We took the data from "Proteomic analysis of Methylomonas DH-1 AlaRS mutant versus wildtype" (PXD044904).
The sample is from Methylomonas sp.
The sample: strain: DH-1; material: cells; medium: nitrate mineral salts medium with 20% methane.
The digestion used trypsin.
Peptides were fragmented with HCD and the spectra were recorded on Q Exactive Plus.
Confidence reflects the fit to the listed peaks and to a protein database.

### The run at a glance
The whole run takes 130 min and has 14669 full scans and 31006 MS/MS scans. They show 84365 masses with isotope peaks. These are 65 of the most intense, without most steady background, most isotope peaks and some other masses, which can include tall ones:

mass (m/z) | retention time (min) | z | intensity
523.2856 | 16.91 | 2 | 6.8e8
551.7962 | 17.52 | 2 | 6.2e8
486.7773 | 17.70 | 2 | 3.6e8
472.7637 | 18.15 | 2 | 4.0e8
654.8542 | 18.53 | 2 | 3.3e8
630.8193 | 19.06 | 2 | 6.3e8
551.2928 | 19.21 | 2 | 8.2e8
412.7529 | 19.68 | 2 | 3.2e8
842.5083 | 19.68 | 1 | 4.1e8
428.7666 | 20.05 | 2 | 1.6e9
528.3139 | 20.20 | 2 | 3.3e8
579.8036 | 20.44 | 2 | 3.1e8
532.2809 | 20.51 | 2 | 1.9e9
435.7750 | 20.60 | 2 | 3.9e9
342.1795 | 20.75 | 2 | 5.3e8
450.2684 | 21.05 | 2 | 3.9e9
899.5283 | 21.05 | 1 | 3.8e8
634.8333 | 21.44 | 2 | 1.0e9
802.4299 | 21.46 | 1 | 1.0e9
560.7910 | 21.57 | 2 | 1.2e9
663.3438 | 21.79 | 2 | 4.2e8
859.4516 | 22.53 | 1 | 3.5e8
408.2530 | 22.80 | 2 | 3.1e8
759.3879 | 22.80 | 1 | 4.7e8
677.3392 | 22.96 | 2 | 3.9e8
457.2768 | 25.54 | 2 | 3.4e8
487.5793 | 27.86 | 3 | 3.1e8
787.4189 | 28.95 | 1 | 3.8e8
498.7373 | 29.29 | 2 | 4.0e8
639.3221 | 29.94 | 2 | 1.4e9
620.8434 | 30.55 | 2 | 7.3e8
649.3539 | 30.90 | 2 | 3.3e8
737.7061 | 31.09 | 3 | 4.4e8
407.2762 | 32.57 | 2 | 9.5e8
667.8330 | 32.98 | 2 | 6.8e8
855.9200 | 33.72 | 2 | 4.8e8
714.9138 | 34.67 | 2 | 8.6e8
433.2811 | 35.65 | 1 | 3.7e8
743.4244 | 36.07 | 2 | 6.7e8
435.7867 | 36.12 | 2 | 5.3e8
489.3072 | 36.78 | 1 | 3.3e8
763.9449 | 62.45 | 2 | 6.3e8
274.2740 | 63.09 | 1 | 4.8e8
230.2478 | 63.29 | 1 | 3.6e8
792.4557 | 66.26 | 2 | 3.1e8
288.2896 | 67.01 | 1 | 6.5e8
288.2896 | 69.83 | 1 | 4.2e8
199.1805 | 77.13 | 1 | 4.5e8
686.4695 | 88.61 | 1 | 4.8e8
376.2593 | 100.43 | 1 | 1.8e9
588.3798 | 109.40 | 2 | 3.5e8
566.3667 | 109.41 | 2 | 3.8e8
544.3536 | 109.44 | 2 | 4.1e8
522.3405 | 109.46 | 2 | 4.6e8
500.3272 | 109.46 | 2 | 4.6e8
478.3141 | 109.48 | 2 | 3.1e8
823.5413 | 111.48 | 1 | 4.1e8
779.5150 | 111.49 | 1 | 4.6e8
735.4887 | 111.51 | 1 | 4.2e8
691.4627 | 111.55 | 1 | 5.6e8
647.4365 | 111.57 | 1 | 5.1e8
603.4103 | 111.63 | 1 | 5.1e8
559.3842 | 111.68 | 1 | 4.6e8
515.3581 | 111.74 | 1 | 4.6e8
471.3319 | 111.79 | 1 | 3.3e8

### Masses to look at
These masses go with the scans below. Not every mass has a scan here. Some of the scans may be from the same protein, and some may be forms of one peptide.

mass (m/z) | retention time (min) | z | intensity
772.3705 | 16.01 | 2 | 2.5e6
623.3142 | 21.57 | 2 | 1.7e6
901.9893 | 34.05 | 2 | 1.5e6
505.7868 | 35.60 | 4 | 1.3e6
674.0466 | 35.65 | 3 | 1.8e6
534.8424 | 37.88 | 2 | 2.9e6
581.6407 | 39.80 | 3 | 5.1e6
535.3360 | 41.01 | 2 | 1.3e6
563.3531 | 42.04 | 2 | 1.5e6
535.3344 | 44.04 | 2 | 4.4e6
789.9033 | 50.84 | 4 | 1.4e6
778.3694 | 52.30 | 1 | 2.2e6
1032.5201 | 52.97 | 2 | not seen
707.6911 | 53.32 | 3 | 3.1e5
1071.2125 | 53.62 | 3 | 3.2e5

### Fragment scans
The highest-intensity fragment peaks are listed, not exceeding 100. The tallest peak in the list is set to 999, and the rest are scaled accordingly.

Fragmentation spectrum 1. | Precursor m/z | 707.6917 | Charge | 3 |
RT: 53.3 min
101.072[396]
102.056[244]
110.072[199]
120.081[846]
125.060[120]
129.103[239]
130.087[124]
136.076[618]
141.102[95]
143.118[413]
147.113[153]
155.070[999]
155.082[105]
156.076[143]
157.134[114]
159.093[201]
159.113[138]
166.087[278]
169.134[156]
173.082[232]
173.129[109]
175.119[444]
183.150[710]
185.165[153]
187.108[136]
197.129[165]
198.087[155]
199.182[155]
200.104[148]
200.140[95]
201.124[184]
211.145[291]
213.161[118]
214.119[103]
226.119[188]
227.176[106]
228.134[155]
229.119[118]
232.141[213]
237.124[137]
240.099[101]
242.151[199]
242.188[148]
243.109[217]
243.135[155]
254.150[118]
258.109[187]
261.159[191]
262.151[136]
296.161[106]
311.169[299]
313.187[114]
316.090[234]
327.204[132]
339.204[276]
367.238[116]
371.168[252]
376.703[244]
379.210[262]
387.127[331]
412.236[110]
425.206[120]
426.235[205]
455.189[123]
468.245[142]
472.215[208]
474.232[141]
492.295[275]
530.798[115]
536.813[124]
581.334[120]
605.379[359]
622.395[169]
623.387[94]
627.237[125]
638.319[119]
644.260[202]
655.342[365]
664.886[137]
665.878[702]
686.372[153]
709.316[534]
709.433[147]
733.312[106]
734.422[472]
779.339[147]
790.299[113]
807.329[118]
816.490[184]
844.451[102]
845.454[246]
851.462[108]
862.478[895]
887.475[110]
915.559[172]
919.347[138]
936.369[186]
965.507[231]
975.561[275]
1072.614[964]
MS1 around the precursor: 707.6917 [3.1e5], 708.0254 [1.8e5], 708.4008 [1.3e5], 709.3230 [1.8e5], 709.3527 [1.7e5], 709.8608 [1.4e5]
Assigned peaks: 175.119 -> y_1 +R, 232.141 -> y_2 +G, 379.210 -> y_3 +F, 492.295 -> y_4 +I, 605.379 -> y_5 +L, 734.422 -> y_6 +E, 862.478 -> y_7 +Q, 975.561 -> y_8 +I, 1072.614 -> y_9 +P, 536.813 -> y_9(2+), 243.109 -> b_2 +[Carbamidomethyl]-AN, 371.168 -> b_3 +Q, 472.215 -> b_4 +T, 644.260 -> b_6 +DG, 807.329 -> b_7 +Y, 936.369 -> b_8 +E, 845.454 -> y_7-17, 455.189 -> b_4-17, 627.237 -> b_6-17, 790.299 -> b_7-17, 919.347 -> b_8-17, 101.072 -> a_1, 779.339 -> a_7, 339.204 -> PIQ internal, 468.245 -> PIQE internal, 581.334 -> PIQEL internal, 102.056 -> immonium E, 120.081 -> immonium F, 136.076 -> immonium Y
Top candidate: [Carbamidomethyl]-ANQTDGYELPIQELIFGR, 0.70
From: FHA domain-containing protein (A1507_05325, A0A177NQ69, Methylomonas koyamae), if the peptide is right

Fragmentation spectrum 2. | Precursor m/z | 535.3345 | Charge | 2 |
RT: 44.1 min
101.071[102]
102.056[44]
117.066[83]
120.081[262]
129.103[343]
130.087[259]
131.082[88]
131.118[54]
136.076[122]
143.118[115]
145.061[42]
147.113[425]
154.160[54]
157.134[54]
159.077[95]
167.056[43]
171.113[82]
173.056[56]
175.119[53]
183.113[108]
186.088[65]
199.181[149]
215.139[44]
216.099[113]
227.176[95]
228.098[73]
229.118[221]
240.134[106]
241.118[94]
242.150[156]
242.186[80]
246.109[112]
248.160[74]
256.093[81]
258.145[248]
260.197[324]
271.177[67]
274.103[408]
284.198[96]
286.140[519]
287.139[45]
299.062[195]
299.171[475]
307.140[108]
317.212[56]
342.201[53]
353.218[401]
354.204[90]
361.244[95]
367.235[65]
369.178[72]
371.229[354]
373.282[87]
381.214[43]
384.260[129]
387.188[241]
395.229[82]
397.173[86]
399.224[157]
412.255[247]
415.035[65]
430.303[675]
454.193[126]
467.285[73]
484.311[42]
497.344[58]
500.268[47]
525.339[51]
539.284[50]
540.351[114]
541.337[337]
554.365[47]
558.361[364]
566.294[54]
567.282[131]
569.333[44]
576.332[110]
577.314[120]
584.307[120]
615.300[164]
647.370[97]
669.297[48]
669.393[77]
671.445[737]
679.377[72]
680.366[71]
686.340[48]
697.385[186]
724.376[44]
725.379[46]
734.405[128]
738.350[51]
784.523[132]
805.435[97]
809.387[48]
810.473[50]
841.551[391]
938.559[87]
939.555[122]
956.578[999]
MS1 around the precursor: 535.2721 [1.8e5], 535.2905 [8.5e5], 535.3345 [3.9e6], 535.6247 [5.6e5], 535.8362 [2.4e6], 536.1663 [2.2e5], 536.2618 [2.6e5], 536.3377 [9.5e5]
Assigned peaks: 147.113 -> y_1 +K, 260.197 -> y_2 +L, 373.282 -> y_3 +L, 430.303 -> y_4 +G, 558.361 -> y_5 +Q, 671.445 -> y_6 +L, 784.523 -> y_7 +L, 841.551 -> y_8 +G, 956.578 -> y_9 +N[Deamidated], 229.118 -> b_2 +LN[Deamidated], 286.140 -> b_3 +G, 399.224 -> b_4 +L, 697.385 -> b_7 +LQG, 810.473 -> b_8 +L, 129.103 -> y_1-18, 130.087 -> y_1-17, 242.186 -> y_2-18, 541.337 -> y_5-17, 939.555 -> y_9-17, 381.214 -> b_4-18, 679.377 -> b_7-18, 680.366 -> b_7-17, 258.145 -> a_3, 371.229 -> a_4, 669.393 -> a_7, 143.118 -> GL-28 internal, 145.061 -> N[Deamidated]G-28 internal, 171.113 -> GL internal, 173.056 -> N[Deamidated]G internal, 186.088 -> QG internal, 199.181 -> LL-28 internal, 227.176 -> LL internal, 242.150 -> LQ internal, 284.198 -> GLL internal, 299.171 -> LQG internal, 412.255 -> GLLQ internal, 101.071 -> immonium Q
Top candidate: LN[Deamidated]GLLQGLLK, 0.99
From: Chaperone protein HtpG (htpG, A0A177N763, Methylomonas koyamae)

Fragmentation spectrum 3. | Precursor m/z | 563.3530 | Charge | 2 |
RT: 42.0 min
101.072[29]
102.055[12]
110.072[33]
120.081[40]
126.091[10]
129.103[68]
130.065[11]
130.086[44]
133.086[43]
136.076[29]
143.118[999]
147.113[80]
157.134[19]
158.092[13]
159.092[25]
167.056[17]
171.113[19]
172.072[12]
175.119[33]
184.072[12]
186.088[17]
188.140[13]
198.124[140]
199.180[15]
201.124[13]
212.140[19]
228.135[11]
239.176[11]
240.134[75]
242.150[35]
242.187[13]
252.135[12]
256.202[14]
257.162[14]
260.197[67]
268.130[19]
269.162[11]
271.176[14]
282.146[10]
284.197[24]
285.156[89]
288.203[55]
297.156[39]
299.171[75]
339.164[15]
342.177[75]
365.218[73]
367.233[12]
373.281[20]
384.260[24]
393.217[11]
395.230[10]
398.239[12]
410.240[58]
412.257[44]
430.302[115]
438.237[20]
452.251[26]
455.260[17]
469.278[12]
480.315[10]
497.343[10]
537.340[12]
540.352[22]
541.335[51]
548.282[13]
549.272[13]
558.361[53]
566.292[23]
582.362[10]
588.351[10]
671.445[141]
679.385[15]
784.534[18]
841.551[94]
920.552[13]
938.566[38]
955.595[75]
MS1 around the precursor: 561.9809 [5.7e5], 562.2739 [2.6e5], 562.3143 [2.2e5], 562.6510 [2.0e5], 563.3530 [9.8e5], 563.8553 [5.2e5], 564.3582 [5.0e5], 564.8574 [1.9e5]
Relative to scan 2, this peptide measures about 56.04 Da heavier. Shared peaks include that scan's y_1, y_2, y_3, y_4, y_5, y_6, y_7 and y_8. Shifted by that mass: scan 2's b_2 to 285.156, b_3 to 342.177, b_4 to 455.260.
Assigned peaks: 147.113 -> y_1 +K, 260.197 -> y_2 +L, 373.281 -> y_3 +L, 430.302 -> y_4 +G, 558.361 -> y_5 +Q, 671.445 -> y_6 +L, 784.534 -> y_7 +L, 841.551 -> y_8 +G, 955.595 -> y_9 +N, 171.113 -> b_1 +[Carbamidomethyl]-L, 285.156 -> b_2 +N, 342.177 -> b_3 +G, 455.260 -> b_4 +L, 129.103 -> y_1-18, 130.086 -> y_1-17, 242.187 -> y_2-18, 541.335 -> y_5-17, 938.566 -> y_9-17, 268.130 -> b_2-17, 438.237 -> b_4-17, 143.118 -> a_1, 257.162 -> a_2, 158.092 -> QG-28 internal, 172.072 -> NG internal, 186.088 -> QG internal, 242.150 -> LQ internal, 284.197 -> GLL internal, 299.171 -> LQG internal, 398.239 -> NGLL internal, 412.257 -> GLLQ internal, 101.072 -> immonium Q
Top candidate: [Carbamidomethyl]-LNGLLQGLLK, 0.85
From: Chaperone protein HtpG (htpG, A0A177N763, Methylomonas koyamae)

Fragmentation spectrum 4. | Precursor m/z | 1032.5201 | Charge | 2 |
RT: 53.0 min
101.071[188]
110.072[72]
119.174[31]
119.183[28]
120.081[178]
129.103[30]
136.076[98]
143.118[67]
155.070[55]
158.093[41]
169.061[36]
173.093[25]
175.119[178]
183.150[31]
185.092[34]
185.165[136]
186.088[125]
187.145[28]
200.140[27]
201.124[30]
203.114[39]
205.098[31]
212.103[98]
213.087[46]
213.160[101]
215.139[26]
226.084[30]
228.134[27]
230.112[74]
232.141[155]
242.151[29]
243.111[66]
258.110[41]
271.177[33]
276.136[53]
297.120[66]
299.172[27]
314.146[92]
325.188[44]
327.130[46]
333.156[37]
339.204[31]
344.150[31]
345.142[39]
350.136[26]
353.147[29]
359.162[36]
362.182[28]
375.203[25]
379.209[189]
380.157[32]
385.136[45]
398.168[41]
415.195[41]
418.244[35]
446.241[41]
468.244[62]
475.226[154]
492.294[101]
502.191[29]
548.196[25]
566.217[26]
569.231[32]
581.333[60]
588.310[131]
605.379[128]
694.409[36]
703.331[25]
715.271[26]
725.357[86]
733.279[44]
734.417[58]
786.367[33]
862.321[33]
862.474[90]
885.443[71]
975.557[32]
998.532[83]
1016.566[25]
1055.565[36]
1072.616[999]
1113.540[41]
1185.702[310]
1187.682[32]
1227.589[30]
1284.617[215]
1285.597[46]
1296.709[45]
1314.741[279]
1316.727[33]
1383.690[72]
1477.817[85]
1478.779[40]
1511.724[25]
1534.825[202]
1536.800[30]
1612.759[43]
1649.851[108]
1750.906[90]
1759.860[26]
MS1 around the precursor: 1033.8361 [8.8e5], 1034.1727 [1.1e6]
Assigned peaks: 175.119 -> y_1 +R, 232.141 -> y_2 +G, 379.209 -> y_3 +F, 492.294 -> y_4 +I, 605.379 -> y_5 +L, 734.417 -> y_6 +E, 862.474 -> y_7 +Q, 975.557 -> y_8 +I, 1072.616 -> y_9 +P, 1185.702 -> y_10 +L, 1314.741 -> y_11 +E, 1477.817 -> y_12 +Y, 1534.825 -> y_13 +G, 1649.851 -> y_14 +D, 1750.906 -> y_15 +T, 186.088 -> b_2 +AN, 314.146 -> b_3 +Q, 415.195 -> b_4 +T, 362.182 -> y_3-17, 169.061 -> b_2-17, 297.120 -> b_3-17, 398.168 -> b_4-17, 569.231 -> b_6-18, 733.279 -> b_7-17, 862.321 -> b_8-17, 158.093 -> a_2, 205.098 -> FG internal, 212.103 -> QT-18 internal, 230.112 -> QT internal, 242.151 -> IQ internal, 243.111 -> NQ internal, 258.110 -> QE internal, 327.130 -> QTD-18 internal, 339.204 -> PIQ internal, 345.142 -> QTD internal, 350.136 -> GYE internal, 468.244 -> PIQE internal, 581.333 -> PIQEL internal, 101.071 -> immonium Q, 120.081 -> immonium F, 136.076 -> immonium Y
Top candidate: ANQTDGYELPIQELIFGR, 0.99
From: FHA domain-containing protein (A1507_05325, A0A177NQ69, Methylomonas koyamae)

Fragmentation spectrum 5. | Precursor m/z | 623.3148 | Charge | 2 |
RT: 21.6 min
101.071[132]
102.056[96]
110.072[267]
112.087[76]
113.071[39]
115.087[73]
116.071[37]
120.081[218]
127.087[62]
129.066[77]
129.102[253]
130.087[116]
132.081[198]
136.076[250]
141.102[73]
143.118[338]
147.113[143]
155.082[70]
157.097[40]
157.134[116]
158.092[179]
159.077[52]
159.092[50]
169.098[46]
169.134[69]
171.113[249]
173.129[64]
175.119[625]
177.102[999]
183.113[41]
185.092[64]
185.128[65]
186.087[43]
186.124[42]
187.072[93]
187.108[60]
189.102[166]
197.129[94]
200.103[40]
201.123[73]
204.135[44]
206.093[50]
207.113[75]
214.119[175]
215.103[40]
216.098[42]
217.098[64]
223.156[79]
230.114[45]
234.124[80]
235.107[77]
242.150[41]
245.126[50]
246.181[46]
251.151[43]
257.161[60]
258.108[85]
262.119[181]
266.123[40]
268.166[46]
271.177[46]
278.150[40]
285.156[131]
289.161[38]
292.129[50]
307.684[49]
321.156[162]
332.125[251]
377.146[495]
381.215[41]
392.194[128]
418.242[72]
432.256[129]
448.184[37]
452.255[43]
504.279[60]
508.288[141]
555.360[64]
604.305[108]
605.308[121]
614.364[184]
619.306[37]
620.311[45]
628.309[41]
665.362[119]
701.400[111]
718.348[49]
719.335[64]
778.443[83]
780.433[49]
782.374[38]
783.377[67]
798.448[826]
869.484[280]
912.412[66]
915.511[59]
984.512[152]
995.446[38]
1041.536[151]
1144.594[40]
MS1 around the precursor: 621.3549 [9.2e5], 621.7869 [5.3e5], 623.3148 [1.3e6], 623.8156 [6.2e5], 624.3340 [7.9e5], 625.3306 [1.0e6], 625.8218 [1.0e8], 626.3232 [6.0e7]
Assigned peaks: 175.119 -> y_1 +R, 418.242 -> y_4 +AAT, 614.364 -> y_6 +PV, 307.684 -> y_6(2+), 701.400 -> y_7 +S, 798.448 -> y_8 +P, 869.484 -> y_9 +A, 984.512 -> y_10 +D, 1041.536 -> y_11 +G, 262.119 -> b_2 +[Carbamidomethyl]-FG, 377.146 -> b_3 +D, 448.184 -> b_4 +A, 158.092 -> y_1-17, 780.433 -> y_8-18, 177.102 -> a_1, 234.124 -> a_2, 242.150 -> VAA internal, 268.166 -> PVA internal, 381.215 -> PSPV internal, 112.087 -> immonium R-17, 120.081 -> immonium F
Top candidate: [Carbamidomethyl]-FGDAPSPVAATR, 0.85
From: FHA domain-containing protein (A1507_05325, A0A177NQ69, Methylomonas koyamae)

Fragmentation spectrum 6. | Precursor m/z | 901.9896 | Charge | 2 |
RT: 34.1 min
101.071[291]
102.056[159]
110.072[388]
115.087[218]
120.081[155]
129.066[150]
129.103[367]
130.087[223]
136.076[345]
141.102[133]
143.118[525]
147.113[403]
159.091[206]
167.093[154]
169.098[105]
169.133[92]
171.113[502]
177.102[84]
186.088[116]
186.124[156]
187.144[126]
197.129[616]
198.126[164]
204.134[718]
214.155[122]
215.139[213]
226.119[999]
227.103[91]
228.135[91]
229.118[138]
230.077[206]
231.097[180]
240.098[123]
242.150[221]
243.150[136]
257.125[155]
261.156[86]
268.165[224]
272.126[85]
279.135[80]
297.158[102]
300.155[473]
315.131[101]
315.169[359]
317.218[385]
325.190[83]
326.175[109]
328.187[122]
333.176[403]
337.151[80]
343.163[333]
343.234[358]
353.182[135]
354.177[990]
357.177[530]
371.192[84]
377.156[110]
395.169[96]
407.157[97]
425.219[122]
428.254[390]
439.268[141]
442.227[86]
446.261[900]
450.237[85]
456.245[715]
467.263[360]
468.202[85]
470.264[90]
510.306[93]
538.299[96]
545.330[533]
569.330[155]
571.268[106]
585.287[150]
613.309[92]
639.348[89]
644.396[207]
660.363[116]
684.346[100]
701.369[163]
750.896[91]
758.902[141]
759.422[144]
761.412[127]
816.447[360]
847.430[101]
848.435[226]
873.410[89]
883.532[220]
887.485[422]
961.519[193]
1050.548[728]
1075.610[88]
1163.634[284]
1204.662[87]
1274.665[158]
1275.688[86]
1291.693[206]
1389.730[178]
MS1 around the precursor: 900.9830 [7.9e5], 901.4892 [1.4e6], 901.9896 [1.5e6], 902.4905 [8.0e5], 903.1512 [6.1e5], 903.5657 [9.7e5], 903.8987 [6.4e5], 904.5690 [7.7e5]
Assigned peaks: 147.113 -> y_1 +K, 204.134 -> y_2 +G, 317.218 -> y_3 +L, 446.261 -> y_4 +E, 545.330 -> y_5 +V, 644.396 -> y_6 +V, 759.422 -> y_7 +D, 816.447 -> y_8 +G, 887.485 -> y_9 +A, 1050.548 -> y_10 +Y, 1163.634 -> y_11 +I, 1291.693 -> y_12 +Q, 758.902 -> y_14(2+) +PQ, 215.139 -> b_2 +IT, 639.348 -> b_6, 129.103 -> y_1-18, 130.087 -> y_1-17, 186.124 -> y_2-18, 428.254 -> y_4-18, 1274.665 -> y_12-17, 701.369 -> y_13-18(2+), 197.129 -> b_2-18, 268.165 -> b_3-18, 187.144 -> a_2, 272.126 -> GDV internal, 297.158 -> APQ internal, 300.155 -> ELG internal, 328.187 -> VVE internal, 343.163 -> AGDV internal, 354.177 -> PQQ internal, 371.192 -> GDVV internal, 407.157 -> YAGD internal, 467.263 -> PQQI internal, 101.071 -> immonium Q, 102.056 -> immonium E, 136.076 -> immonium Y
Top candidate: ITAPQQIYAGDVVELGK isolated at M+1, 0.99
From: FHA domain-containing protein (A1507_05325, A0A177NQ69, Methylomonas koyamae)

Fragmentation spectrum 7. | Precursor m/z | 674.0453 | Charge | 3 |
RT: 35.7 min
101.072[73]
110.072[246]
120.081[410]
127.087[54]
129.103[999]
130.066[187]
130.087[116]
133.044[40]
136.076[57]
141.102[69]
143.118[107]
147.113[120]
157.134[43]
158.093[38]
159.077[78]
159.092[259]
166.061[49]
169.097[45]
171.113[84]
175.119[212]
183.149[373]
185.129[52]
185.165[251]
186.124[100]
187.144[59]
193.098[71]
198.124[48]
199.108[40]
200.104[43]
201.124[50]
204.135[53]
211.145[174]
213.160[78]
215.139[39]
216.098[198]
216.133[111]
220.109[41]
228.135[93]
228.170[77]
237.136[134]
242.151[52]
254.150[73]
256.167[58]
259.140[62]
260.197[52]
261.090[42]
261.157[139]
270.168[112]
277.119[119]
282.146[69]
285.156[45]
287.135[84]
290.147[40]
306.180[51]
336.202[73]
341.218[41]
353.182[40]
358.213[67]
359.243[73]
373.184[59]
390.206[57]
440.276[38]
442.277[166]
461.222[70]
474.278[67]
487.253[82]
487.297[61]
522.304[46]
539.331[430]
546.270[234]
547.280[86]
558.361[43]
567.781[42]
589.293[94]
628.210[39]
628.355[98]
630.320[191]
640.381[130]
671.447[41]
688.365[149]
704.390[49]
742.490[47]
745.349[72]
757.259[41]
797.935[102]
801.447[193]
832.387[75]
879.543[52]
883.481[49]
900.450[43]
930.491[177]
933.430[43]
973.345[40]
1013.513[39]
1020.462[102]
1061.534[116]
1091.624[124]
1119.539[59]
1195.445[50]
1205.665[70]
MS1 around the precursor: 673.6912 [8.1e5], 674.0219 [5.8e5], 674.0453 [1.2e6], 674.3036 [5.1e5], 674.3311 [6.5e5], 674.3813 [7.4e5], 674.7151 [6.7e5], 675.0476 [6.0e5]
Assigned peaks: 147.113 -> y_1 +K, 260.197 -> y_2 +L, 558.361 -> y_5 +VQA, 671.447 -> y_6 +I, 742.490 -> y_7 +A, 879.543 -> y_8 +H, 440.276 -> y_8(2+), 1091.624 -> y_10 +PD, 1205.665 -> y_11 +N, 797.935 -> y_14(2+) +FEI, 216.133 -> b_2 +SK, 129.103 -> y_1-18, 130.087 -> y_1-17, 198.124 -> b_2-18, 199.108 -> b_2-17, 101.072 -> immonium Q, 110.072 -> immonium H, 120.081 -> immonium F
Top candidate: SKPIFEINPDHAIVQALK, 0.98
From: Chaperone protein HtpG (htpG, A0A177N763, Methylomonas koyamae)

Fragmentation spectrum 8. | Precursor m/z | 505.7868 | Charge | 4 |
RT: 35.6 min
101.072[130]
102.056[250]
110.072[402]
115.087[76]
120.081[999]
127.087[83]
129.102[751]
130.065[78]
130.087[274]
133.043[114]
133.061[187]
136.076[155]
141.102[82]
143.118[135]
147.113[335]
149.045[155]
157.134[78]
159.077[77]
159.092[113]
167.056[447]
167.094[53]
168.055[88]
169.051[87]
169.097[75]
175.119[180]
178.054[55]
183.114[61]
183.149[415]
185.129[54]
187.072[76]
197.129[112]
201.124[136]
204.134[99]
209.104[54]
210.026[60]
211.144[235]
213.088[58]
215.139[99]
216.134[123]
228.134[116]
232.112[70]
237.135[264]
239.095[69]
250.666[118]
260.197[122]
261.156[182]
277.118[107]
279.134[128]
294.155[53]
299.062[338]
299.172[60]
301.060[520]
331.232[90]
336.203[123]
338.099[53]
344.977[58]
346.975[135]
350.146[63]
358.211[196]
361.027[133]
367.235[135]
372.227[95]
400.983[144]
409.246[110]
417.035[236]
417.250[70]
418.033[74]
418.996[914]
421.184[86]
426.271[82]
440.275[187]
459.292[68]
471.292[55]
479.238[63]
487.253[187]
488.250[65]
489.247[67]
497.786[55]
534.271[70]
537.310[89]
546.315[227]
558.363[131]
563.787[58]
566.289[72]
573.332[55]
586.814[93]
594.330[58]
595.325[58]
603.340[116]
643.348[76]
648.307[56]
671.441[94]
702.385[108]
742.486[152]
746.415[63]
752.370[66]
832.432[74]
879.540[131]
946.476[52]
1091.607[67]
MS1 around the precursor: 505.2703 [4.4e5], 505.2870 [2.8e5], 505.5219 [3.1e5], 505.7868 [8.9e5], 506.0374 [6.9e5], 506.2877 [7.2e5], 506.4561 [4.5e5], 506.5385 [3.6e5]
The same neutral mass as scan 7, at another charge and at about the same time. The peaks in common include that scan's y_1, y_2, y_5, y_6, y_7, y_8, y_8(2+) and y_10.
Assigned peaks: 147.113 -> y_1 +K, 260.197 -> y_2 +L, 331.232 -> y_3 +A, 459.292 -> y_4 +Q, 558.363 -> y_5 +V, 671.441 -> y_6 +I, 742.486 -> y_7 +A, 879.540 -> y_8 +H, 440.275 -> y_8(2+), 497.786 -> y_9(2+) +D, 1091.607 -> y_10 +P, 546.315 -> y_10(2+), 603.340 -> y_11(2+) +N, 216.134 -> b_2 +SK, 426.271 -> b_4 +PI, 573.332 -> b_5 +F, 702.385 -> b_6 +E, 129.102 -> y_1-18, 130.087 -> y_1-17, 537.310 -> y_10-18(2+), 594.330 -> y_11-18(2+), 409.246 -> b_4-17, 299.172 -> VQA internal, 350.146 -> PDH internal, 358.211 -> PIF internal, 421.184 -> PDHA internal, 487.253 -> PIFE internal, 101.072 -> immonium Q, 102.056 -> immonium E, 110.072 -> immonium H, 120.081 -> immonium F
Top candidate: SKPIFEINPDHAIVQALK, 0.99
From: Chaperone protein HtpG (htpG, A0A177N763, Methylomonas koyamae)

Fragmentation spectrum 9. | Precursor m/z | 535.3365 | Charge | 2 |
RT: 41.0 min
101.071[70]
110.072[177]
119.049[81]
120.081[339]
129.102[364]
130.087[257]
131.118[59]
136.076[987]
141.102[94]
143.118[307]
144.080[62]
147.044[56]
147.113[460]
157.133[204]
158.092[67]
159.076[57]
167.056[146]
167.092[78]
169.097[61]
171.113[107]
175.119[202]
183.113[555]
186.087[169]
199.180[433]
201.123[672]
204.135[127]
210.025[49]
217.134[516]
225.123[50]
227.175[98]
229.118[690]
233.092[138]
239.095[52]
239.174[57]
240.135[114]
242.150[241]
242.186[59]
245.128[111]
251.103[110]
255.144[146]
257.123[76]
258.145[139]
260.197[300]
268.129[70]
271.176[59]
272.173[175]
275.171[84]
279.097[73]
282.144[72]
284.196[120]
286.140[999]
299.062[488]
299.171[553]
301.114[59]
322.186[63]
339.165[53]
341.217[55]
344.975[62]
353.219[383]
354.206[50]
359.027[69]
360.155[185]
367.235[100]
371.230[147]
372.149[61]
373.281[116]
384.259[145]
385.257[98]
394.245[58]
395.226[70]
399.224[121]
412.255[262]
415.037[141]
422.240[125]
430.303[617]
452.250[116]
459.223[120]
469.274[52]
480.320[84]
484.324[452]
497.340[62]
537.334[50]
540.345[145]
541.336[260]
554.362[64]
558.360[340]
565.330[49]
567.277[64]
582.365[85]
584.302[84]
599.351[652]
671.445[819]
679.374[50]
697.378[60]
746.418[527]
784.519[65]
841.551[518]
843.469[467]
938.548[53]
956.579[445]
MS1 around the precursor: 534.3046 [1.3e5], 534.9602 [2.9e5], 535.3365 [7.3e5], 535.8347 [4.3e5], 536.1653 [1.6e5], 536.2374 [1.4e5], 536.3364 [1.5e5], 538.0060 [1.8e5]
Same precursor as scan 2, but 3 min earlier. The peaks in common include that scan's y_1, y_2, y_3, y_4, y_5, y_6, y_8 and y_9.
Assigned peaks: 147.113 -> y_1 +K, 260.197 -> y_2 +L, 373.281 -> y_3 +L, 430.303 -> y_4 +G, 558.360 -> y_5 +Q, 671.445 -> y_6 +L, 841.551 -> y_8 +GL, 956.579 -> y_9 +N[Deamidated], 229.118 -> b_2 +LN[Deamidated], 286.140 -> b_3 +G, 399.224 -> b_4 +L, 129.102 -> y_1-18, 130.087 -> y_1-17, 242.186 -> y_2-18, 541.336 -> y_5-17, 384.259 -> y_7-17(2+), 268.129 -> b_3-18, 679.374 -> b_7-18, 201.123 -> a_2, 258.145 -> a_3, 371.230 -> a_4, 284.196 -> GLL internal, 299.171 -> LQG internal, 412.255 -> GLLQ internal, 101.071 -> immonium Q
Top candidate: LN[Deamidated]GLLQGLLK, 0.99
From: Chaperone protein HtpG (htpG, A0A177N763, Methylomonas koyamae)

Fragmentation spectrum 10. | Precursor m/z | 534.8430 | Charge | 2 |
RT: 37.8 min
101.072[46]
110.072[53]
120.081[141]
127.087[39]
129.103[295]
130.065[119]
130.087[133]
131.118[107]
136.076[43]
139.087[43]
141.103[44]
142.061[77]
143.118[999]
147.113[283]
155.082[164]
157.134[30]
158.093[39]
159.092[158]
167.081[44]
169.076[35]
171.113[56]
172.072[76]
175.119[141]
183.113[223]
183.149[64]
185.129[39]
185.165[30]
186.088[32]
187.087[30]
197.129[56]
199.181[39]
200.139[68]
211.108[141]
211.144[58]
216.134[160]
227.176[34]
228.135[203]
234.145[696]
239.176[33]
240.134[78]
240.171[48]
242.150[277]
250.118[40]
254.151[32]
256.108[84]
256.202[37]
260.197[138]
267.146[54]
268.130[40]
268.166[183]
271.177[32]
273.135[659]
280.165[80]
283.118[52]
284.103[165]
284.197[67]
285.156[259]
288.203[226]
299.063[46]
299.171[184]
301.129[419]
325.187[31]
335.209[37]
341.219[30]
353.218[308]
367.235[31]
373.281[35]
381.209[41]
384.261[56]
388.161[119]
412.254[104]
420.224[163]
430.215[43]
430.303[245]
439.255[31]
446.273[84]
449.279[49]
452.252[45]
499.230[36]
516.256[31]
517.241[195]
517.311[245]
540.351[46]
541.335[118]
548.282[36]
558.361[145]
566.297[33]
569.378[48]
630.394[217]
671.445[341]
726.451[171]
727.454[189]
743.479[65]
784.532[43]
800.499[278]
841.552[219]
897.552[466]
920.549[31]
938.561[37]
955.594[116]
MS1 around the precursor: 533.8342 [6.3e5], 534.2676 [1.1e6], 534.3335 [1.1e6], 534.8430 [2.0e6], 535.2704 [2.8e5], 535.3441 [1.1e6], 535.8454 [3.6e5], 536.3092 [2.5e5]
Compared with scan 3, this peptide measures about 57.02 Da lighter. The peaks in common include scan 3's y_2, y_3, y_4, y_5, y_6, y_7, y_8 and y_9. Moved by the same mass: scan 3's b_2 to 228.135, b_3 to 285.156.
Assigned peaks: 147.113 -> y_1 +K, 260.197 -> y_2 +L, 373.281 -> y_3 +L, 430.303 -> y_4 +G, 558.361 -> y_5 +Q, 671.445 -> y_6 +L, 784.532 -> y_7 +L, 841.552 -> y_8 +G, 955.594 -> y_9 +N, 228.135 -> b_2 +LN, 285.156 -> b_3 +G, 129.103 -> y_1-18, 130.087 -> y_1-17, 541.335 -> y_5-17, 938.561 -> y_9-17, 211.108 -> b_2-17, 267.146 -> b_3-18, 268.130 -> b_3-17, 381.209 -> b_4-17, 200.139 -> a_2, 284.197 -> GLL internal, 299.171 -> LQG internal, 412.254 -> GLLQ internal, 101.072 -> immonium Q
Top candidate: LNGLLQGLLK, 0.99
From: Chaperone protein HtpG (htpG, A0A177N763, Methylomonas koyamae)

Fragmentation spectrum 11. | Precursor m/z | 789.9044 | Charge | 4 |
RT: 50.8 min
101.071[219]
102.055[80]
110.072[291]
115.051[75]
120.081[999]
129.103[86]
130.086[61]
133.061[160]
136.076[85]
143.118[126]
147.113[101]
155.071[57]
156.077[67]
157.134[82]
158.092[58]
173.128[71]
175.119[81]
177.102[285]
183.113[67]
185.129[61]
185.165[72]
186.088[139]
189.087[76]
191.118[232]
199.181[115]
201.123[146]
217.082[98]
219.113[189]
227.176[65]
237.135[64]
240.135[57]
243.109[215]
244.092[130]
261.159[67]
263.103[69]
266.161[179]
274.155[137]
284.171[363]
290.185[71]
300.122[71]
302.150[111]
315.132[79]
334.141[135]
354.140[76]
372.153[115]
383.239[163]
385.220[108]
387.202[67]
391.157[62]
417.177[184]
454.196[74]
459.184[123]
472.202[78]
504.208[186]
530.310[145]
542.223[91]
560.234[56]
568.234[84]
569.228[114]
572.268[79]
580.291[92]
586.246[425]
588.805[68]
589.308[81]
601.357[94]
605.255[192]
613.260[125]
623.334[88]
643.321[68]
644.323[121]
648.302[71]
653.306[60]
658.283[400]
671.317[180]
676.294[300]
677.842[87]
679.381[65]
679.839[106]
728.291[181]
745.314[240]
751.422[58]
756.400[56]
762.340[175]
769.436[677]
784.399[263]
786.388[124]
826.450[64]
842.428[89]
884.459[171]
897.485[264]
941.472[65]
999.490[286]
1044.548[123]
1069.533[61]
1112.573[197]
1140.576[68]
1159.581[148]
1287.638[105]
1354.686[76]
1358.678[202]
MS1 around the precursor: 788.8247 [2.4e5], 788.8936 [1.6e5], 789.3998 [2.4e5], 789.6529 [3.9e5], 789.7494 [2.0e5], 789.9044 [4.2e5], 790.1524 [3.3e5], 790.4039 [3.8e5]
Assigned peaks: 147.113 -> y_1 +K, 284.171 -> y_2 +H, 383.239 -> y_3 +V, 530.310 -> y_4 +F, 201.123 -> y_5(3+) +A, 769.436 -> y_7 +PA, 385.220 -> y_7(2+), 884.459 -> y_8 +D, 999.490 -> y_9 +D, 1112.573 -> y_10 +L, 1354.686 -> y_13 +GGQ, 677.842 -> y_13(2+), 842.428 -> y_16(2+) +LSE, 219.113 -> b_2 +FA, 334.141 -> b_3 +D, 671.317 -> b_6 +ISH, 784.399 -> b_7 +I, 897.485 -> b_8 +L, 1044.548 -> b_9 +F, 1159.581 -> b_10 +D, 580.291 -> b_10(2+), 1287.638 -> b_11 +Q, 644.323 -> b_11(2+), 1358.678 -> b_12 +A, 679.839 -> b_12(2+), 129.103 -> y_1-18, 130.086 -> y_1-17, 266.161 -> y_2-18, 653.306 -> b_6-18, 191.118 -> a_2, 643.321 -> a_6, 756.400 -> a_7, 115.051 -> GG internal, 157.134 -> AI-28 internal, 158.092 -> GQ-28 internal, 185.129 -> AI internal, 186.088 -> GQ internal, 189.087 -> SE-28 internal, 199.181 -> IL-28 internal, 217.082 -> SE internal, 227.176 -> IL internal, 237.135 -> VH internal, 240.135 -> PAA internal, 243.109 -> GGQ internal, 244.092 -> DQ internal, 261.159 -> LF internal, 263.103 -> FD internal, 315.132 -> DQA internal, 372.153 -> EGGQ internal, 387.202 -> PAAF internal, 472.202 -> QLDD internal, 623.334 -> PAAFVH internal, 101.071 -> immonium Q, 102.055 -> immonium E, 110.072 -> immonium H, 120.081 -> immonium F
Top candidate: FADISHILFDQAILSEGGQLDDPAAFVHK isolated at M+2, 0.99
From: Chaperone protein HtpG (htpG, A0A177N763, Methylomonas koyamae)

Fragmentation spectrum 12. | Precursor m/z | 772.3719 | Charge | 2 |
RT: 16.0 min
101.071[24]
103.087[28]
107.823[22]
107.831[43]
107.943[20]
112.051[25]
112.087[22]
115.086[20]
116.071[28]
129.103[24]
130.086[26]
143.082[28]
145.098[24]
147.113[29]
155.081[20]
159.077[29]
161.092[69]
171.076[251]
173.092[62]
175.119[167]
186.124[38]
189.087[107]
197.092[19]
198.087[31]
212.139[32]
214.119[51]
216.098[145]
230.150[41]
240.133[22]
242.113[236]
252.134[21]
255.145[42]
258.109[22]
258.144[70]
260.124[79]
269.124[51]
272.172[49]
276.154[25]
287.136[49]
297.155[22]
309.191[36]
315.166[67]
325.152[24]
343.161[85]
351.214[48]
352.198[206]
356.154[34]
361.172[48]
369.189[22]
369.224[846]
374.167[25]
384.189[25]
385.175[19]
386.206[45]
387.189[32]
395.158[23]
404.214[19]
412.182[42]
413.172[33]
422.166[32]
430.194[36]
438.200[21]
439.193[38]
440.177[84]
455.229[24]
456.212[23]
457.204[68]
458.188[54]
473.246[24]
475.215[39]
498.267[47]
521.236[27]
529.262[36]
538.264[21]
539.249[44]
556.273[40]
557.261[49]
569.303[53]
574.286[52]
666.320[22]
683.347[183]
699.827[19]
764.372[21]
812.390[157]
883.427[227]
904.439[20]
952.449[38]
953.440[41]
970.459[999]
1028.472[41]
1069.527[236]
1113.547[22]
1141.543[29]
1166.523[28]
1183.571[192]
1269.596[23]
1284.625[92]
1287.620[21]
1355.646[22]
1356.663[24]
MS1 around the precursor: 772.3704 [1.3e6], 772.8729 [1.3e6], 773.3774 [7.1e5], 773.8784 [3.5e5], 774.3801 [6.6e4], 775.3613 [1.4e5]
Assigned peaks: 175.119 -> y_1 +R, 272.172 -> y_2 +P, 369.224 -> y_3 +P, 498.267 -> y_4 +E, 569.303 -> y_5 +A, 683.347 -> y_6 +N, 812.390 -> y_7 +E, 883.427 -> y_8 +A, 970.459 -> y_9 +S, 1069.527 -> y_10 +V, 1183.571 -> y_11 +N, 1284.625 -> y_12 +T, 1355.646 -> y_13 +A, 189.087 -> b_2 +TS, 260.124 -> b_3 +A, 361.172 -> b_4 +T, 475.215 -> b_5 +N, 574.286 -> b_6 +V, 255.145 -> y_2-17, 351.214 -> y_3-18, 352.198 -> y_3-17, 666.320 -> y_6-17, 952.449 -> y_9-18, 953.440 -> y_9-17, 171.076 -> b_2-18, 242.113 -> b_3-18, 343.161 -> b_4-18, 457.204 -> b_5-18, 458.188 -> b_5-17, 556.273 -> b_6-18, 557.261 -> b_6-17, 1028.472 -> b_11-18, 161.092 -> a_2, 145.098 -> AT-28 internal, 155.081 -> AT-18 internal, 159.077 -> SA internal, 173.092 -> AT internal, 186.124 -> NV-28 internal, 198.087 -> TN-18 internal, 214.119 -> NV internal, 216.098 -> TN internal, 240.133 -> VSA-18 internal, 258.144 -> VSA internal, 269.124 -> ATN-18 internal, 287.136 -> ATN internal, 297.155 -> TNV-18 internal, 315.166 -> TNV internal, 374.167 -> SATN internal, 386.206 -> ATNV internal, 387.189 -> VSAE internal, 412.182 -> NAEP internal, 112.087 -> immonium R-17
Top candidate: TSATNVSAENAEPPR, 0.99
From: FHA domain-containing protein (A1507_05325, A0A177NQ69, Methylomonas koyamae)

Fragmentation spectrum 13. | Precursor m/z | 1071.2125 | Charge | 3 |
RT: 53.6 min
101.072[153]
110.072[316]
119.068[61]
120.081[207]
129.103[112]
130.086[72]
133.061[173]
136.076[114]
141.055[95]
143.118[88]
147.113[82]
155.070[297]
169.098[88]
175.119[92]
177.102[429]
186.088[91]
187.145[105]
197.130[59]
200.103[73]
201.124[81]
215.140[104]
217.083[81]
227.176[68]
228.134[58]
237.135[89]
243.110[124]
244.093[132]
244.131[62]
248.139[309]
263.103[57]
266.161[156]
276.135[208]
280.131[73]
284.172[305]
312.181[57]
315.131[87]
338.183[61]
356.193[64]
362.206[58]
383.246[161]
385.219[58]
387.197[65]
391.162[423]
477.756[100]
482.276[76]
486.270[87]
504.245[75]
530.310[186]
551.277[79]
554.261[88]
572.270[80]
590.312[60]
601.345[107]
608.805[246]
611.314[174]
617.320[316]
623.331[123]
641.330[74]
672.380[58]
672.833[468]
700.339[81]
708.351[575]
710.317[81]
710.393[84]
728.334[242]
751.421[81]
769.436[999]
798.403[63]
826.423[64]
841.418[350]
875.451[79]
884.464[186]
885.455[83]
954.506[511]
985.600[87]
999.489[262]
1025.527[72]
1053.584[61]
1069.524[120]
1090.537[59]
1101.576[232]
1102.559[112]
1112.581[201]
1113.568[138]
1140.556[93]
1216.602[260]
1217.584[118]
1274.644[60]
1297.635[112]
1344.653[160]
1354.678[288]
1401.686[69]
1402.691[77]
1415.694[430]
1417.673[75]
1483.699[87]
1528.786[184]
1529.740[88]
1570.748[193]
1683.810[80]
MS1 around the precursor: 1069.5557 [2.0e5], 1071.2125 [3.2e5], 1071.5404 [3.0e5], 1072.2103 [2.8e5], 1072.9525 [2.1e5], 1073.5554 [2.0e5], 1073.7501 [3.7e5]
Assigned peaks: 147.113 -> y_1 +K, 284.172 -> y_2 +H, 530.310 -> y_4 +FV, 601.345 -> y_5 +A, 672.380 -> y_6 +A, 769.436 -> y_7 +P, 385.219 -> y_7(2+), 884.464 -> y_8 +D, 999.489 -> y_9 +D, 1112.581 -> y_10 +L, 1354.678 -> y_13 +GGQ, 1570.748 -> y_15 +SE, 276.135 -> b_2 +[Carbamidomethyl]-FA, 391.162 -> b_3 +D, 504.245 -> b_4 +I, 728.334 -> b_6 +SH, 841.418 -> b_7 +I, 954.506 -> b_8 +L, 477.756 -> b_8(2+), 1101.576 -> b_9 +F, 1216.602 -> b_10 +D, 608.805 -> b_10(2+), 1344.653 -> b_11 +Q, 672.833 -> b_11(2+), 1415.694 -> b_12 +A, 708.351 -> b_12(2+), 1528.786 -> b_13 +I, 129.103 -> y_1-18, 130.086 -> y_1-17, 266.161 -> y_2-18, 177.102 -> a_1, 248.139 -> a_2, 700.339 -> a_6, 169.098 -> PA internal, 186.088 -> GQ internal, 200.103 -> QA internal, 201.124 -> IS internal, 217.083 -> SE internal, 227.176 -> IL internal, 237.135 -> VH internal, 243.110 -> GGQ internal, 244.093 -> DQ internal, 263.103 -> FD internal, 315.131 -> DQA internal, 338.183 -> ISH internal, 356.193 -> GGQL internal, 486.270 -> PAAFV internal, 623.331 -> PAAFVH internal, 101.072 -> immonium Q, 110.072 -> immonium H, 120.081 -> immonium F
Top candidate: [Carbamidomethyl]-FADISHILFDQAILSEGGQLDDPAAFVHK, 0.30
From: Chaperone protein HtpG (htpG, A0A177N763, Methylomonas koyamae), if the peptide is right

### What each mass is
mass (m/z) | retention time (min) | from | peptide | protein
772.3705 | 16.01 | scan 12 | TSATNVSAENAEPPR | FHA domain-containing protein (A0A177NQ69)
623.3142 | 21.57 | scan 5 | [Carbamidomethyl]-FGDAPSPVAATR | FHA domain-containing protein (A0A177NQ69)
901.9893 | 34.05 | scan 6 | ITAPQQIYAGDVVELGK isolated at M+1 | FHA domain-containing protein (A0A177NQ69)
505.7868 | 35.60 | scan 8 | SKPIFEINPDHAIVQALK | htpG
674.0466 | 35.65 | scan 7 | SKPIFEINPDHAIVQALK | htpG
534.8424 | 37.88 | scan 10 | LNGLLQGLLK | htpG
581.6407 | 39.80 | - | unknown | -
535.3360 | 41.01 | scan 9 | LN[Deamidated]GLLQGLLK | htpG
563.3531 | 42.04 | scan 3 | [Carbamidomethyl]-LNGLLQGLLK | htpG
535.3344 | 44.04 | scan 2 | LN[Deamidated]GLLQGLLK | htpG
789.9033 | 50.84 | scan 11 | FADISHILFDQAILSEGGQLDDPAAFVHK isolated at M+2 | htpG
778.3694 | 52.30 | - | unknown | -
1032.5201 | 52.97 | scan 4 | ANQTDGYELPIQELIFGR | FHA domain-containing protein (A0A177NQ69)
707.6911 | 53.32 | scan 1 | [Carbamidomethyl]-ANQTDGYELPIQELIFGR (uncertain) | FHA domain-containing protein (A0A177NQ69), if the peptide is right
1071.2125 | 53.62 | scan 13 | [Carbamidomethyl]-FADISHILFDQAILSEGGQLDDPAAFVHK (only a guess) | htpG, if the peptide is right

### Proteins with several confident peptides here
- Scans 2, 3, 7, 8, 9, 10 and 11: 3 peptides of Chaperone protein HtpG (htpG, A0A177N763, Methylomonas koyamae). These scans cover residues 582-599 and 607-645 of its 645 residues. Scan 13 may belong here too.
- Scans 4, 5, 6 and 12: 4 peptides of FHA domain-containing protein (A1507_05325, A0A177NQ69, Methylomonas koyamae). These scans cover residues 14-31, 80-96, 118-129 and 146-160 of its 580 residues. Scan 1 may belong here too.